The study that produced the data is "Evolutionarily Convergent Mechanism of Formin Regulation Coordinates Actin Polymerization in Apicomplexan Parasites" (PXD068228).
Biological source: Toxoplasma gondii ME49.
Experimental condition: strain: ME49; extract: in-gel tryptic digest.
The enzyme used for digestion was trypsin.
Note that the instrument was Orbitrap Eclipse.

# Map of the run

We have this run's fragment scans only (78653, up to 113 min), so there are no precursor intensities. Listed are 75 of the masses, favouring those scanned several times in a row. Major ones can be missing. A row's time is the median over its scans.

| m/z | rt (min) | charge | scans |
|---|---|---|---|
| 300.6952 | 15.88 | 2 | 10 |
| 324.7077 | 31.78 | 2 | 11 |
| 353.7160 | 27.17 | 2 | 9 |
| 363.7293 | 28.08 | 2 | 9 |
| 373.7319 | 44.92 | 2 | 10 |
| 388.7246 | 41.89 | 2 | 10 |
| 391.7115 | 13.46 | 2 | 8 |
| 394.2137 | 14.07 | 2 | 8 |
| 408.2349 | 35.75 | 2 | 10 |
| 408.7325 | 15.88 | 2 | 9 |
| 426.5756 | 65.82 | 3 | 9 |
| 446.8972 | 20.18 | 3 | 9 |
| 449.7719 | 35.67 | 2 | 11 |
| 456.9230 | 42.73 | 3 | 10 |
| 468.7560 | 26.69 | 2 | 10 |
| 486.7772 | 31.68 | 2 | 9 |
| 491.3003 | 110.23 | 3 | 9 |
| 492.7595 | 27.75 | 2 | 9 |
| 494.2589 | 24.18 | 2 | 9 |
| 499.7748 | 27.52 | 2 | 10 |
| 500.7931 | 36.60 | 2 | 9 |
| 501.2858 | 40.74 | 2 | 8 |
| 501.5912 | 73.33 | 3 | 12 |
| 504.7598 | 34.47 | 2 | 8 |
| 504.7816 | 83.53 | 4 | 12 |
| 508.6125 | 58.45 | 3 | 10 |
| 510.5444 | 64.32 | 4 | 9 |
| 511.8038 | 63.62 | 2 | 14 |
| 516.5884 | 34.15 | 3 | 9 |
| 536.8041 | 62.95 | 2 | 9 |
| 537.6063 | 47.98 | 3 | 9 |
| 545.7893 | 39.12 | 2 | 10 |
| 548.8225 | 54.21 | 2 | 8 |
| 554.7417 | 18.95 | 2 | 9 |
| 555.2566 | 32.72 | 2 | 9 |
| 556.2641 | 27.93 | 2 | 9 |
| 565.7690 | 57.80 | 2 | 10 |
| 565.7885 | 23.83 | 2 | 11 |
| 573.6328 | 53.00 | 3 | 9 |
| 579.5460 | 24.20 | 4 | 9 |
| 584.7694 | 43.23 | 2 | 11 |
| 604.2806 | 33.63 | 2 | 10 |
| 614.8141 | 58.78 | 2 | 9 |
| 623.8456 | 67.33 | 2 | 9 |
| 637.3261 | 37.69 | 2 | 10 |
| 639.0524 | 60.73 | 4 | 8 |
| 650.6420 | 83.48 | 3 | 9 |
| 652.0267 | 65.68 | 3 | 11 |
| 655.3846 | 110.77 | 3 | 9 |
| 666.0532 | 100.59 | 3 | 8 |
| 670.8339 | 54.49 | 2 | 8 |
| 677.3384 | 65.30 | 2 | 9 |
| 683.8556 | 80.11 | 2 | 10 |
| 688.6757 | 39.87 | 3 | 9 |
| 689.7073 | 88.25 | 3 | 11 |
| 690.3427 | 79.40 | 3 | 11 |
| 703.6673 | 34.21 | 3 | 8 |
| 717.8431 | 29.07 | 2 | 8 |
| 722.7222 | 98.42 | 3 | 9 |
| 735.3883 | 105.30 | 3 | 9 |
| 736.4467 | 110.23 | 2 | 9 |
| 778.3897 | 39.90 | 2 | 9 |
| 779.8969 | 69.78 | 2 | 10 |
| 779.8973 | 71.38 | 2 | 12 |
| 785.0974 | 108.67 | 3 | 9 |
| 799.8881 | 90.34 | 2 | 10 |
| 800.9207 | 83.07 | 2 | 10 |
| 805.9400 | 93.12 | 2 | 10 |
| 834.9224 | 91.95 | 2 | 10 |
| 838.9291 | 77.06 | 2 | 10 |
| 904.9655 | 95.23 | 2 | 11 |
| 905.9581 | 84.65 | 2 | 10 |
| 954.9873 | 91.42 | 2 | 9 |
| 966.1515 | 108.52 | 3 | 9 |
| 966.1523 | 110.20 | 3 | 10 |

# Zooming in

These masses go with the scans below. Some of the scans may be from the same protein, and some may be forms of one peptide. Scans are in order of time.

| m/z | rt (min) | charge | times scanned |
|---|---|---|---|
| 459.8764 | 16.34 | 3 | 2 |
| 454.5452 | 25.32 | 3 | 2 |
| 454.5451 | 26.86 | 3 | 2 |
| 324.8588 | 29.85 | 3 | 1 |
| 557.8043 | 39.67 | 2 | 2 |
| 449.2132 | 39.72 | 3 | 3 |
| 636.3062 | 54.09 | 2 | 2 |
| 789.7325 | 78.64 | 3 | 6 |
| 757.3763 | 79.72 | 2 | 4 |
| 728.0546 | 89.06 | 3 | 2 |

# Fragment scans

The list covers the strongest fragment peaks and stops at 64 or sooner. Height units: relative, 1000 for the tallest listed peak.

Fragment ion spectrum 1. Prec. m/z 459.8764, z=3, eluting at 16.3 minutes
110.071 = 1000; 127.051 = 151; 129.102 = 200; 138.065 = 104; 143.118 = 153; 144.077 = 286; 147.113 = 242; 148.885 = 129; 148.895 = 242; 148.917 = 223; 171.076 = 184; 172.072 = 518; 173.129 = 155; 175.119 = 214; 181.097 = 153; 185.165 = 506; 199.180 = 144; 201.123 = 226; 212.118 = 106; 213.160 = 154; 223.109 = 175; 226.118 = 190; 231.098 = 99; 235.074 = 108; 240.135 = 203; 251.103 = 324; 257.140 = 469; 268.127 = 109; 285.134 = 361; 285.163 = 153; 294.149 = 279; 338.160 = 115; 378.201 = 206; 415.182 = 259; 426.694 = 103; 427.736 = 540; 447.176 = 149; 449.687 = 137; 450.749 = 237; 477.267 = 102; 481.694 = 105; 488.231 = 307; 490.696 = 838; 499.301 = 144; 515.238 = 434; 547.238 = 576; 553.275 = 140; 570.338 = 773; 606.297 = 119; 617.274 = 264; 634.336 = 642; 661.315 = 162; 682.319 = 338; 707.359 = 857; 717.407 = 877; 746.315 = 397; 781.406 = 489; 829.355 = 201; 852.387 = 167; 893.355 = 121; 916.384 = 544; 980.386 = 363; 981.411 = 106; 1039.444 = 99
Interpretation: NGLISM[Oxidation]EEGHM[Oxidation]K
Confidence: 0.99
Annotated peaks: Imm-H 110.071, y8++ 490.696, y9++ 547.238, y8-CH4SO 916.384, b2 172.072, y9-CH4SO++ 515.238, y6 746.315, y8 980.386, y6-CH4SO 682.319, y4 488.231, a2 144.077, y2 294.149, y5 617.274, y7-CH4SO++ 415.182, y1 147.113, y7-CH4SO 829.355, y1-H2O 129.102, y7++ 447.176, y5-CH4SO 553.275, y7 893.355, b3-NH3 268.127, y8-H2O++ 481.694

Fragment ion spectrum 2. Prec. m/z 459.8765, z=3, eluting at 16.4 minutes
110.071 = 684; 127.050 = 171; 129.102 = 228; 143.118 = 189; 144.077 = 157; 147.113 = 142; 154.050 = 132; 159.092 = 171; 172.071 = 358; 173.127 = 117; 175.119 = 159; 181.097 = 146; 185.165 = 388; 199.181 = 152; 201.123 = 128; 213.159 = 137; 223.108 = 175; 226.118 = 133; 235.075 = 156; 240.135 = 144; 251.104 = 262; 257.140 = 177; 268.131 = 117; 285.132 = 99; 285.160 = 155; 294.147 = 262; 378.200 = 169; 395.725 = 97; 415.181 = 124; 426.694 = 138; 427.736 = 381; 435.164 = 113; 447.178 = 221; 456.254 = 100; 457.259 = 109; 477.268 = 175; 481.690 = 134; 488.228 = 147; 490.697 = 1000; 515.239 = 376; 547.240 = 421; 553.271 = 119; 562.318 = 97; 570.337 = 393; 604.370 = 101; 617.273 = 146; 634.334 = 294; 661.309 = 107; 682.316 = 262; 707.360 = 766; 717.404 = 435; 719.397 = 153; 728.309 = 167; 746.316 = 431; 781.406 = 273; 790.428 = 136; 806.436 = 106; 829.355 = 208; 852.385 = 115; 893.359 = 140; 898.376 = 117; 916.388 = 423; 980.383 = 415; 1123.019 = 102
The same precursor as scan 1 and at about the same time. Recurring here: scan 1's y4, y5, y6, y7, y7++, y8, y8++ and y9++.
Interpretation: NGLISM[Oxidation]EEGHM[Oxidation]K
Confidence: 0.99
Annotated peaks: y8++ 490.697, Imm-H 110.071, y6 746.316, y8-CH4SO 916.388, y9++ 547.240, y8 980.383, y9-CH4SO++ 515.239, b2 172.071, y6-CH4SO 682.316, y2 294.147, y1-H2O 129.102, y7++ 447.178, y7-CH4SO 829.355, y6-H2O 728.309, a2 144.077, b3 285.160, y4 488.228, y5 617.273, y1 147.113, y7 893.359, y8-H2O++ 481.690, y7-CH4SO++ 415.181, y5-CH4SO 553.271, b3-NH3 268.131

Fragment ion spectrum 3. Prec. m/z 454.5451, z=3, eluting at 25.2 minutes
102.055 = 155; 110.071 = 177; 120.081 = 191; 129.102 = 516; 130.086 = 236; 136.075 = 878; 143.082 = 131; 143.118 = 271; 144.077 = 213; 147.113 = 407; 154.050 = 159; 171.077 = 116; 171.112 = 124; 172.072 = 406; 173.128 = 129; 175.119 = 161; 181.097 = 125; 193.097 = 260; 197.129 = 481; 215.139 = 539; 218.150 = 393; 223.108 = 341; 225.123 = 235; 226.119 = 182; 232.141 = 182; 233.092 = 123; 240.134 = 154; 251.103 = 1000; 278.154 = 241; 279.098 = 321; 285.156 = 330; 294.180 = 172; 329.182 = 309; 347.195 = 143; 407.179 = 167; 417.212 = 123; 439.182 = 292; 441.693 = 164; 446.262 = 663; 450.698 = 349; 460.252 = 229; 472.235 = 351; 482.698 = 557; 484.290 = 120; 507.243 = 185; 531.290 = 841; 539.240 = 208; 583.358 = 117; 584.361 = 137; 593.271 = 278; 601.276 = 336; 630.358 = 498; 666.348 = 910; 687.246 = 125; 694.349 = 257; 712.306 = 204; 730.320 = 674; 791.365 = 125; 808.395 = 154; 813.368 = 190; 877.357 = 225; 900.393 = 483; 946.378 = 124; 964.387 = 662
Relative to scan 1, the neutral mass is about 15.99 Da lighter. Shared peaks include scan 1's b2 and y1. Shifted by that mass: scan 1's y2 to 278.154, y4 to 472.235, y5 to 601.276, y6 to 730.320, y7 to 877.357.
Interpretation: NGLISM[Oxidation]EEGHMK
Confidence: 0.99
Annotated peaks: y6 730.320, y8 964.387, y8++ 482.698, y1-H2O 129.102, y8-CH4SO 900.393, y1 147.113, b2 172.072, y4 472.235, y8-CH4SO++ 450.698, y5 601.276, b3 285.156, y7++ 439.182, y2 278.154, y1-NH3 130.086, y7 877.357, a2 144.077, y9++ 539.240, y6-H2O 712.306, y9-CH4SO++ 507.243, Imm-H 110.071, Imm-E 102.055, y8-H2O 946.378

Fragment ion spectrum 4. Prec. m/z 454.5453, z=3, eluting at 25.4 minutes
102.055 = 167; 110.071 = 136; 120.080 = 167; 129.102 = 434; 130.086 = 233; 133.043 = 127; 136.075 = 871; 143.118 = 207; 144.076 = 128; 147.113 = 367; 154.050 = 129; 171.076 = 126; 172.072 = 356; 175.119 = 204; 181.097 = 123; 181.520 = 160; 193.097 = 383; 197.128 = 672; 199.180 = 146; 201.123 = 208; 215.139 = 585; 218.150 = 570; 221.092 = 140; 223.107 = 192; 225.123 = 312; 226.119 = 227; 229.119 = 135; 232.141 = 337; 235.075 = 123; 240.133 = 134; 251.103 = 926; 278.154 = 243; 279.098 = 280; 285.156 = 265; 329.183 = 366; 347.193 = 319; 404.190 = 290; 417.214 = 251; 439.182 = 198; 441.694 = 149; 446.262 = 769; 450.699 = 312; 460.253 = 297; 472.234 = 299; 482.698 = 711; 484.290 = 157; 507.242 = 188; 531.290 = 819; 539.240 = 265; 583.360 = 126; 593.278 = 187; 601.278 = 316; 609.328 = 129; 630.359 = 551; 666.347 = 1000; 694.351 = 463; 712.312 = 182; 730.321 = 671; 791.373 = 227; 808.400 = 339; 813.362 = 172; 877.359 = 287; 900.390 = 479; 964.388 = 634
Same precursor as scan 3 and at about the same time. Recurring here: that scan's y4, y5, y6, y7, y7++, y8, y8++ and y9++.
Interpretation: NGLISM[Oxidation]EEGHMK
Confidence: 0.99
Annotated peaks: y8++ 482.698, y6 730.321, y8 964.388, y8-CH4SO 900.390, y1-H2O 129.102, y1 147.113, b2 172.072, y5 601.278, y8-CH4SO++ 450.699, y4 472.234, y7 877.359, y9++ 539.240, b3 285.156, y2 278.154, y1-NH3 130.086, y7++ 439.182, y9-CH4SO++ 507.242, y6-H2O 712.312, y7-CH4SO 813.362, Imm-E 102.055, Imm-H 110.071, a2 144.076

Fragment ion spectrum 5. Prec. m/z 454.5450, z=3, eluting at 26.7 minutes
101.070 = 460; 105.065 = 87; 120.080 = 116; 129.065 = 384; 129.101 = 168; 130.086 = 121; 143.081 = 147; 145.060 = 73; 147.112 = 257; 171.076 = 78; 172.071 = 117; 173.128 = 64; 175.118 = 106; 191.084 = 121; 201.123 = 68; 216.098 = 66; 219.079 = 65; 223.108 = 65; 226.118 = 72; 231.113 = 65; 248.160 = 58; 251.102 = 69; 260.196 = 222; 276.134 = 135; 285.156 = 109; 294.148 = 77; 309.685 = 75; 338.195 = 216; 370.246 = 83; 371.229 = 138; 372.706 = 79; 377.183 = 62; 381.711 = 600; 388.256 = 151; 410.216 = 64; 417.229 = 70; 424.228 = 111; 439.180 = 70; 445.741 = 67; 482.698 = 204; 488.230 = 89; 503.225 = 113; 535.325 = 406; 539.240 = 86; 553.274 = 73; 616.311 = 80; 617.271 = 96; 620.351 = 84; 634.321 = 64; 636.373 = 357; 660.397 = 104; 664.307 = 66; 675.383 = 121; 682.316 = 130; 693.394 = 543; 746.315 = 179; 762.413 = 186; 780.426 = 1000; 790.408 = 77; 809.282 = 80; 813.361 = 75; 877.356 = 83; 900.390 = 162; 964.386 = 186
Same precursor as scan 3, but 2 min later. A modification may sit on another residue here, which would move the fragments between the two sites. The peaks in common include that scan's b2, b3, y1, y7, y7++, y8, y8++ and y9++.
Interpretation: NGLISMEEGHM[Oxidation]K
Confidence: 0.99
Annotated peaks: y1 147.112, y8++ 482.698, y8 964.386, y6 746.315, y1-H2O 129.101, y8-CH4SO 900.390, y6-CH4SO 682.316, y1-NH3 130.086, b2 172.071, y4-CH4SO 424.228, b3 285.156, y5 617.271, y4 488.230, y9++ 539.240, y7 877.356, b6 616.311, y2 294.148, y7-CH4SO 813.361, y5-CH4SO 553.274, y7++ 439.180

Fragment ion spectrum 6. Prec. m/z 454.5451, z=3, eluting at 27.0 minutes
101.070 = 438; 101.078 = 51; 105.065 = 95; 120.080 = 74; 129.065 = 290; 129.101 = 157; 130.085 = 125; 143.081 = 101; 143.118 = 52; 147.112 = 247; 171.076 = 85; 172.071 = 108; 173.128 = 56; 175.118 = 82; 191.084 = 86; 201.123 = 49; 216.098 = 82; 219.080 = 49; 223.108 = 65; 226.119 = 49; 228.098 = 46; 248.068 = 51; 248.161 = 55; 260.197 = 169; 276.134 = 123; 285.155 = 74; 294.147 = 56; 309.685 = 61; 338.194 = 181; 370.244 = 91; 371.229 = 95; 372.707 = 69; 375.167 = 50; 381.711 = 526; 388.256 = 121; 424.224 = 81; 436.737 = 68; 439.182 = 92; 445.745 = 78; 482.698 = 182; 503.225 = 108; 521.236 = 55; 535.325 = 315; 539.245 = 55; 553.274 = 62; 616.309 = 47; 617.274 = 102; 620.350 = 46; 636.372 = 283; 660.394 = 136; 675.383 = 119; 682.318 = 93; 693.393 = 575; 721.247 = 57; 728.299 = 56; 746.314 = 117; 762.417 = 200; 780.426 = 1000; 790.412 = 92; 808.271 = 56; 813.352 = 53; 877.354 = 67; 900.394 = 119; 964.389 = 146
Same precursor as scan 3, but 2 min later. A modification may sit on another residue here, which would move the fragments between the two sites. Recurring here: scan 3's b2, b3, y1, y7, y7++, y8, y8++ and y9++.
Interpretation: NGLISMEEGHM[Oxidation]K
Confidence: 0.99
Annotated peaks: y1 147.112, y8++ 482.698, y1-H2O 129.101, y8 964.389, y1-NH3 130.085, y8-CH4SO 900.394, y6 746.314, b2 172.071, y5 617.274, y6-CH4SO 682.318, y7++ 439.182, b3 285.155, y7 877.354, y5-CH4SO 553.274, y6-H2O 728.299, y2 294.147, y9++ 539.245, y7-CH4SO 813.352, b6 616.309

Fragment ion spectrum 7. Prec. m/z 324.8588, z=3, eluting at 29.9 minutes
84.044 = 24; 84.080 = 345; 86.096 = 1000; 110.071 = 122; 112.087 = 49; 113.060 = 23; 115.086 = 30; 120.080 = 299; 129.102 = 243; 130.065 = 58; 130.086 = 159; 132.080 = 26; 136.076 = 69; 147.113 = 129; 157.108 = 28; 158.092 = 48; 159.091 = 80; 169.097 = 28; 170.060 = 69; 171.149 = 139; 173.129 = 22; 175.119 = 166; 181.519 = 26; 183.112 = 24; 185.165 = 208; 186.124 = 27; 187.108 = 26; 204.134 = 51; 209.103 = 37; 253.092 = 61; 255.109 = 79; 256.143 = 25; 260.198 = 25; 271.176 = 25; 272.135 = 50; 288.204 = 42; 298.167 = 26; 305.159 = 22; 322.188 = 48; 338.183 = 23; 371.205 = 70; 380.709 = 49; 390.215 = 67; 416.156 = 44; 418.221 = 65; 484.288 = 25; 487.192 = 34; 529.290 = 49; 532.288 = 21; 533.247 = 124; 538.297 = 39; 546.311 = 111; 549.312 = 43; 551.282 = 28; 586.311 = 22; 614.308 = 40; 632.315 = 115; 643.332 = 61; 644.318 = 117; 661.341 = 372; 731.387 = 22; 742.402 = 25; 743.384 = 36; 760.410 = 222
Interpretation: LVVDRWGK
Confidence: 0.99
Annotated peaks: Imm-L/I 86.096, y5 661.341, Imm-K-NH3 84.080, y1-H2O 129.102, y6 760.410, a2 185.165, y1-NH3 130.086, y1 147.113, y5-NH3 644.318, y4 546.311, Imm-W 159.091, internal-VDR 371.205, y3 390.215, y5-H2O 643.332, y2 204.134, internal-DR 272.135, y4-NH3 529.290, y6++ 380.709, Imm-R-NH3 112.087, y6-NH3 743.384, y2-H2O 186.124, y2-NH3 187.108, y6-H2O 742.402

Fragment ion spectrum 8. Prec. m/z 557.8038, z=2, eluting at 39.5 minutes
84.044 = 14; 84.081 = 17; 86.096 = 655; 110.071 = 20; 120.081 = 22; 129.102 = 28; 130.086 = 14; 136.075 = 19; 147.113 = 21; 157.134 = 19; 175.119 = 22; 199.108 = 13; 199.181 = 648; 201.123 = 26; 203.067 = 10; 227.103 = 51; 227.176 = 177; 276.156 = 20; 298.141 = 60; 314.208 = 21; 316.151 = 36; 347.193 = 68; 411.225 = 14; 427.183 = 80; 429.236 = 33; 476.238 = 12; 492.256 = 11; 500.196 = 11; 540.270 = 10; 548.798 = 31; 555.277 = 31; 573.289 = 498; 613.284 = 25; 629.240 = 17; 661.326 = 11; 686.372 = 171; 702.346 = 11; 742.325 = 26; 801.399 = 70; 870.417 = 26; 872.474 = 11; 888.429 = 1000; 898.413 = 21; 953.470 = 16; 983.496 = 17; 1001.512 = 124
Interpretation: IISDIPEAEK
Confidence: 0.99
Annotated peaks: y8 888.429, Imm-L/I 86.096, a2 199.181, y5 573.289, b2 227.176, y6 686.372, y9 1001.512, internal-PEAE 427.183, y7 801.399, y3 347.193, internal-PEA 298.141, internal-PE 227.103, internal-ISD 316.151, b4 429.236, prec-H2O++ 548.798, y5-H2O 555.277, y1-H2O 129.102, internal-IS 201.123, y8-H2O 870.417, b3 314.208, y1 147.113, y2 276.156, Imm-K-NH3 84.081, y9-H2O 983.496, Imm-E-H2O 84.044, b4-H2O 411.225, y1-NH3 130.086, internal-PE-CO 199.108, y4 476.238, y9-H2O++ 492.256, internal-SD 203.067

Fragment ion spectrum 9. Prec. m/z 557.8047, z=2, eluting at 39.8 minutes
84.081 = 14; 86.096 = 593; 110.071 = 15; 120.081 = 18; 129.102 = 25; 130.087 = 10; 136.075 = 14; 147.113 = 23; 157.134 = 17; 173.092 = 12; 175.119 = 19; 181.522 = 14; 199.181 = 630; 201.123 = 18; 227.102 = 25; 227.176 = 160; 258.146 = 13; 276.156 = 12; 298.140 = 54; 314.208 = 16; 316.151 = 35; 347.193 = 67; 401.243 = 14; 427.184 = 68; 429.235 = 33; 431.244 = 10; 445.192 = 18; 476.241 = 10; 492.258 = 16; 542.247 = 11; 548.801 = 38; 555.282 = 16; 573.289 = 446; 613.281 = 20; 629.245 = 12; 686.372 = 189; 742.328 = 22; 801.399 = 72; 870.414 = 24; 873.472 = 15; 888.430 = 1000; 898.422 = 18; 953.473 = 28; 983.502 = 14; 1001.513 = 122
The same precursor as scan 8 and at about the same time. Recurring here: scan 8's y2, y3, y4, y5, y6, y7, y8 and y9.
Interpretation: IISDIPEAEK
Confidence: 0.99
Annotated peaks: y8 888.430, a2 199.181, Imm-L/I 86.096, y5 573.289, y6 686.372, b2 227.176, y9 1001.513, y7 801.399, internal-PEAE 427.184, y3 347.193, internal-PEA 298.140, prec-H2O++ 548.801, internal-ISD 316.151, b4 429.235, internal-PE 227.102, y1-H2O 129.102, y8-H2O 870.414, y1 147.113, internal-IS 201.123, y5-H2O 555.282, y9-H2O++ 492.258, b3 314.208, Imm-K-NH3 84.081, y9-H2O 983.502, a4 401.243, y2-H2O 258.146, y2 276.156, y4 476.241, y1-NH3 130.087

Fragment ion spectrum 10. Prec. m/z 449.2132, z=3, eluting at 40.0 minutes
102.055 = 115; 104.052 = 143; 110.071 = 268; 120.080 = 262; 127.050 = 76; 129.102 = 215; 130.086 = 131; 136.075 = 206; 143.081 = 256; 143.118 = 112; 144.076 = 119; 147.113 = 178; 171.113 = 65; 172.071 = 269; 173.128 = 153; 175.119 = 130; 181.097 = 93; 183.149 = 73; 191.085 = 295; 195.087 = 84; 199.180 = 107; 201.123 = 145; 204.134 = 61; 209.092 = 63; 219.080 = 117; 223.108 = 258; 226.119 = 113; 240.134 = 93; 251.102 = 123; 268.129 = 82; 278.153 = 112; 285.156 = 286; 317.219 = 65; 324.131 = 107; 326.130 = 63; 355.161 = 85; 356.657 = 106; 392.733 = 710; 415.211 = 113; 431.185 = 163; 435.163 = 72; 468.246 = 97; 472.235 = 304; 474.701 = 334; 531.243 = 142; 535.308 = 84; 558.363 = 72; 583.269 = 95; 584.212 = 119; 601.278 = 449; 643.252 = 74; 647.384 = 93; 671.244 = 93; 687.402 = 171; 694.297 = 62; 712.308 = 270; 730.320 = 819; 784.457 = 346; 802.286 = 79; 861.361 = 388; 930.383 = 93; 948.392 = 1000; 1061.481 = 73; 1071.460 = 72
Against scan 5, the neutral mass is about 16.00 Da lighter. The peaks in common include scan 5's b2, b3 and y1. Moved by the same mass: that scan's y2 to 278.153, y4 to 472.235, y5 to 601.278, y6 to 730.320, y7 to 861.361.
Interpretation: NGLISMEEGHMK
Confidence: 0.99
Annotated peaks: y8 948.392, y6 730.320, y5 601.278, y7 861.361, y8++ 474.701, y4 472.235, internal-SM-CO 191.085, b3 285.156, y6-H2O 712.308, b2 172.071, Imm-H 110.071, y1-H2O 129.102, y1 147.113, y7++ 431.185, internal-IS-CO 173.128, internal-IS 201.123, Imm-M 104.052, y9++ 531.243, y1-NH3 130.086, a2 144.076, internal-SM 219.080, Imm-E 102.055, y3 415.211, internal-GL-CO 143.118, y2 278.153, internal-EGH 324.131, y6-H2O++ 356.657, b5-NH3 468.246, y5-H2O 583.269, y8-H2O 930.383, internal-GH 195.087, b3-NH3 268.129, y9 1061.481, internal-GL 171.113, internal-GHM 326.130

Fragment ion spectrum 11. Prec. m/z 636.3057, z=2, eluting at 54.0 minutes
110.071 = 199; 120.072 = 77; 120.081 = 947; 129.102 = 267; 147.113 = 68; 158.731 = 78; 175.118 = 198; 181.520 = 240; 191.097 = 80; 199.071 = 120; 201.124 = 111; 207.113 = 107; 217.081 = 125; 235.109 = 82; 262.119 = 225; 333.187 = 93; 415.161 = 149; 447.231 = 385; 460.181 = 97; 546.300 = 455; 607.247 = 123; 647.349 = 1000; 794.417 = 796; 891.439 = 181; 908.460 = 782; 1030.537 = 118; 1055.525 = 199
Interpretation: ESFNFTVNSAR
Confidence: 0.99
Annotated peaks: y6 647.349, Imm-F 120.081, y7 794.417, y8 908.460, y5 546.300, y4 447.231, internal-FN 262.119, y9 1055.525, y1 175.118, y8-NH3 891.439, b2 217.081, b5-H2O 607.247, b2-H2O 199.071, internal-TV 201.124, internal-SF-CO 207.113, b4-H2O 460.181, y3 333.187, internal-SF 235.109

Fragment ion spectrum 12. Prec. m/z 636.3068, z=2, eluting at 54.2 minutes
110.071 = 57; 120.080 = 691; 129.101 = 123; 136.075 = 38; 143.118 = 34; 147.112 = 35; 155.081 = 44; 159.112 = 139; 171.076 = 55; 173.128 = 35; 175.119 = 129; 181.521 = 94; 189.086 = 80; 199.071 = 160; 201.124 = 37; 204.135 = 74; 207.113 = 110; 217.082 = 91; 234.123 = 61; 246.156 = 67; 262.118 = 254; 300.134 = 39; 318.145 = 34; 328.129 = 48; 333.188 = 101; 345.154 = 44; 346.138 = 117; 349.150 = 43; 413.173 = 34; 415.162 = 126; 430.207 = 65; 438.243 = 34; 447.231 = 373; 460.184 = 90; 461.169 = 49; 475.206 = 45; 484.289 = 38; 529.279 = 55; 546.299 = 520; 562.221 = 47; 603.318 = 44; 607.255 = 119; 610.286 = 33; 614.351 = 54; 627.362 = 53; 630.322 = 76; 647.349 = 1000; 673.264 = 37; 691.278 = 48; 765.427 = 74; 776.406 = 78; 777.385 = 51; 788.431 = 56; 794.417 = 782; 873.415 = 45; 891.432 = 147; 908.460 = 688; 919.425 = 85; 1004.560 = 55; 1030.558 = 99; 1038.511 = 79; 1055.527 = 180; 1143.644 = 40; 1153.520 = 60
The same precursor as scan 11 and at about the same time. Recurring here: that scan's y1, y3, y4, y5, y6, y7, y8 and y9.
Interpretation: ESFNFTVNSAR
Confidence: 0.99
Annotated peaks: y6 647.349, y7 794.417, Imm-F 120.080, y8 908.460, y5 546.299, y4 447.231, internal-FN 262.118, y9 1055.527, b2-H2O 199.071, y8-NH3 891.432, y1 175.119, b5-H2O 607.255, b3-H2O 346.138, y3 333.188, b2 217.082, b4-H2O 460.184, a2 189.086, y9-NH3 1038.511, y7-H2O 776.406, y6-NH3 630.322, y2 246.156, y4-NH3 430.207, internal-FN-CO 234.123, y5-NH3 529.279, y7-NH3 777.385, b4-NH3 461.169, internal-SFN 349.150, internal-TV 201.124, internal-TV-CO 173.128

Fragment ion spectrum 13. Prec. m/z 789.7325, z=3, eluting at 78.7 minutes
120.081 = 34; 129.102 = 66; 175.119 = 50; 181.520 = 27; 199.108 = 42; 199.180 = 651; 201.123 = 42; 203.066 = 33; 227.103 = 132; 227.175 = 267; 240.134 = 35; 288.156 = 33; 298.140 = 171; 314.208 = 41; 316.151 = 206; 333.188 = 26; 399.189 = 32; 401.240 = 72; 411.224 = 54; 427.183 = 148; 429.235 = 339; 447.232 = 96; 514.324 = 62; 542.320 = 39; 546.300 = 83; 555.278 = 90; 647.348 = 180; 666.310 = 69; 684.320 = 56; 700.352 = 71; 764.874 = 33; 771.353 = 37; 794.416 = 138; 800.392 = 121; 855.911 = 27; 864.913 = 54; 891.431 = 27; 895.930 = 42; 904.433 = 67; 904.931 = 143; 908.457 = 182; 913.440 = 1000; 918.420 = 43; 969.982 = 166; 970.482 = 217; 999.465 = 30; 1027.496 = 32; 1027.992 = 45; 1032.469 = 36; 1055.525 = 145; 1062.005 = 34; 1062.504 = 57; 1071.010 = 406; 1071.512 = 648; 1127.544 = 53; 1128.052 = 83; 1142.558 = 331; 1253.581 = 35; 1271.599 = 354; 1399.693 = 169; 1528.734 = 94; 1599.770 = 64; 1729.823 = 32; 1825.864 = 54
Relative to scan 12, the neutral mass is about 1095.58 Da heavier. Recurring here: scan 12's y1, y3, y4, y5, y6, y7, y8 and y9.
Interpretation: IISDIPEAEKESFNFTVNSAR
Confidence: 0.99
Annotated peaks: y16++ 913.440, a2 199.180, y19++ M+1 1071.512, y19++ 1071.010, y11 1271.599, b4 429.235, y10 1142.558, b2 227.175, y17++ M+1 970.482, internal-ISD 316.151, y8 908.457, y6 647.348, internal-PEA 298.140, y12 1399.693, y17++ 969.982, internal-PEAE 427.183, y9 1055.525, y16-NH3++ 904.931, y7 794.416, internal-PE 227.103, y14++ 800.392, y4 447.232, y13 1528.734, internal-PEAEK 555.278, y20++ M+1 1128.052, y5 546.300, a4 401.240, y12++ 700.352, y16-H2O++ 904.433, y14 1599.770, a5 514.324, y19-NH3++ 1062.504, internal-PEAEKE 684.320, y15++ 864.913, y16 1825.864, b4-H2O 411.224, y20++ 1127.544, y1 175.119, y18++ M+1 1027.992, internal-IS 201.123, internal-PE-CO 199.108, b3 314.208, b5 542.320, y11-H2O 1253.581, y19-H2O++ 1062.005, Imm-F 120.081, internal-SD 203.066, y13++ 764.874, y18++ 1027.496, y8-NH3 891.431, y15-H2O++ 855.911, y3 333.188

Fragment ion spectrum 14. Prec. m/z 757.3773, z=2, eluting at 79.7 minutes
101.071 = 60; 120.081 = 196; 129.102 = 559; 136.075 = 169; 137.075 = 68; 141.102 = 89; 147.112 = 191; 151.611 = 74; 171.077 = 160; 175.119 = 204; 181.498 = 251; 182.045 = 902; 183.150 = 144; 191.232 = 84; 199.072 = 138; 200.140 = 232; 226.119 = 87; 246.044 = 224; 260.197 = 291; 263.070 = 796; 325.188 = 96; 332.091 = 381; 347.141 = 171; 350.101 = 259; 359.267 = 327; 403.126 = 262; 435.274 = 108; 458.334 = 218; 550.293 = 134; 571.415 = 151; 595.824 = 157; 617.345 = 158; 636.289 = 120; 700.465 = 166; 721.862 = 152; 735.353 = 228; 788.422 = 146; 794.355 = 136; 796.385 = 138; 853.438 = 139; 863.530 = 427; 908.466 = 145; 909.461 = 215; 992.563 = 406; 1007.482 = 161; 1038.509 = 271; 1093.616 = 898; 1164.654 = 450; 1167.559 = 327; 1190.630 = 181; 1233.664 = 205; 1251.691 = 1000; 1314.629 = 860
Interpretation: DM[Oxidation]SATEYELVVLK
Confidence: 0.99
Annotated peaks: y11 1251.691, y9 1093.616, b2 263.070, y1-H2O 129.102, y10 1164.654, y7 863.530, y8 992.563, b3-H2O 332.091, y3 359.267, y2 260.197, b4-H2O 403.126, b3 350.101, y4 458.334, y11-H2O 1233.664, y1 147.112, Imm-Y 136.075, y6 700.465, y11-H2O++ 617.345, y5 571.415, b2-CH4SO 199.072

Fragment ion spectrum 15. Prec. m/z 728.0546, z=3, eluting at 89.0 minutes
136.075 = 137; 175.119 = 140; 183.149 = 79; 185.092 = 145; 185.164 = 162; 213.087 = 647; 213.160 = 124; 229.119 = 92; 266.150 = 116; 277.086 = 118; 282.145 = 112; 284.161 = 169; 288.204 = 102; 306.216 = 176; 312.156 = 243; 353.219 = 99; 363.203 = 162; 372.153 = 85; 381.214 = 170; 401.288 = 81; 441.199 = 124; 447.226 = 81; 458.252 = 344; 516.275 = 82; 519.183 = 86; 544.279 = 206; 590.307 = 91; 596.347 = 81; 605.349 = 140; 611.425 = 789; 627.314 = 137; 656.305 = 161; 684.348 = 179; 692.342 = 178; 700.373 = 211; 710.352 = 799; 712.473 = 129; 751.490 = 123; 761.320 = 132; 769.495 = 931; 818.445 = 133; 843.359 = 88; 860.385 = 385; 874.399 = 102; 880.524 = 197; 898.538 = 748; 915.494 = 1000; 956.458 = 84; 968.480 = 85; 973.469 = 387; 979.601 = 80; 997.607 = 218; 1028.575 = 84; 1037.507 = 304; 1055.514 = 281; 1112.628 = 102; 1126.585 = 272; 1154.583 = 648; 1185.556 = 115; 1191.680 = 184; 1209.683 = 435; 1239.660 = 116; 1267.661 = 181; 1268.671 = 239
Interpretation: LVDQQM[Oxidation]ELPDVEGTPLLIR
Confidence: 0.99
Annotated peaks: y7 769.495, y5 611.425, y8 898.538, internal-PD 213.087, y11 1209.683, b8 973.469, b7 860.385, internal-PDV 312.156, y9 997.607, y8-H2O 880.524, y11-H2O 1191.680, y5++ 306.216, a2 185.164, internal-PD-CO 185.092, y1 175.119, y11++ 605.349, y6 712.473, b2 213.160, internal-PDVE 441.199, y7-H2O 751.490, internal-M[Oxidation]E 277.086, b10 1185.556, y10 1112.628, y2 288.204, internal-VE 229.119, b7-NH3 843.359, internal-DQQ 372.153, y3 401.288, y11-H2O++ 596.347, y9-H2O 979.601

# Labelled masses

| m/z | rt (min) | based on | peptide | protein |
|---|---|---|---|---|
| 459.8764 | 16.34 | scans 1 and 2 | NGLISM[Oxidation]EEGHM[Oxidation]K | Nuclear factor NF7 (S8ES02) |
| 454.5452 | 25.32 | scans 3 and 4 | NGLISM[Oxidation]EEGHMK | Nuclear factor NF7 (S8ES02) |
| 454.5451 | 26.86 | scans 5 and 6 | NGLISMEEGHM[Oxidation]K | Nuclear factor NF7 (S8ES02) |
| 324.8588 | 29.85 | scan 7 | LVVDRWGK | Nuclear factor NF7 (S8ES02) |
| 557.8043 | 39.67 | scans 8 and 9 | IISDIPEAEK | Nuclear factor NF7 (S8ES02) |
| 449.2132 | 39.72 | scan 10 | NGLISMEEGHMK | Nuclear factor NF7 (S8ES02) |
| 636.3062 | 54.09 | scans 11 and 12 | ESFNFTVNSAR | Nuclear factor NF7 (S8ES02) |
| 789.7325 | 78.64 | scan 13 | IISDIPEAEKESFNFTVNSAR | Nuclear factor NF7 (S8ES02) |
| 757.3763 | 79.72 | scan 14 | DM[Oxidation]SATEYELVVLK | Nuclear factor NF7 (S8ES02) |
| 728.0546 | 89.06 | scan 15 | LVDQQM[Oxidation]ELPDVEGTPLLIR | Nuclear factor NF7 (S8ES02) |

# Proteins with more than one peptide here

- Scans 1, 2, 3, 4, 5, 6, 7, 8, 9, 10, 11, 12, 13, 14 and 15: 7 peptides of Nuclear factor NF7 (TGME49_248810, S8ES02). These scans cover residues 390-462 of its 497 residues.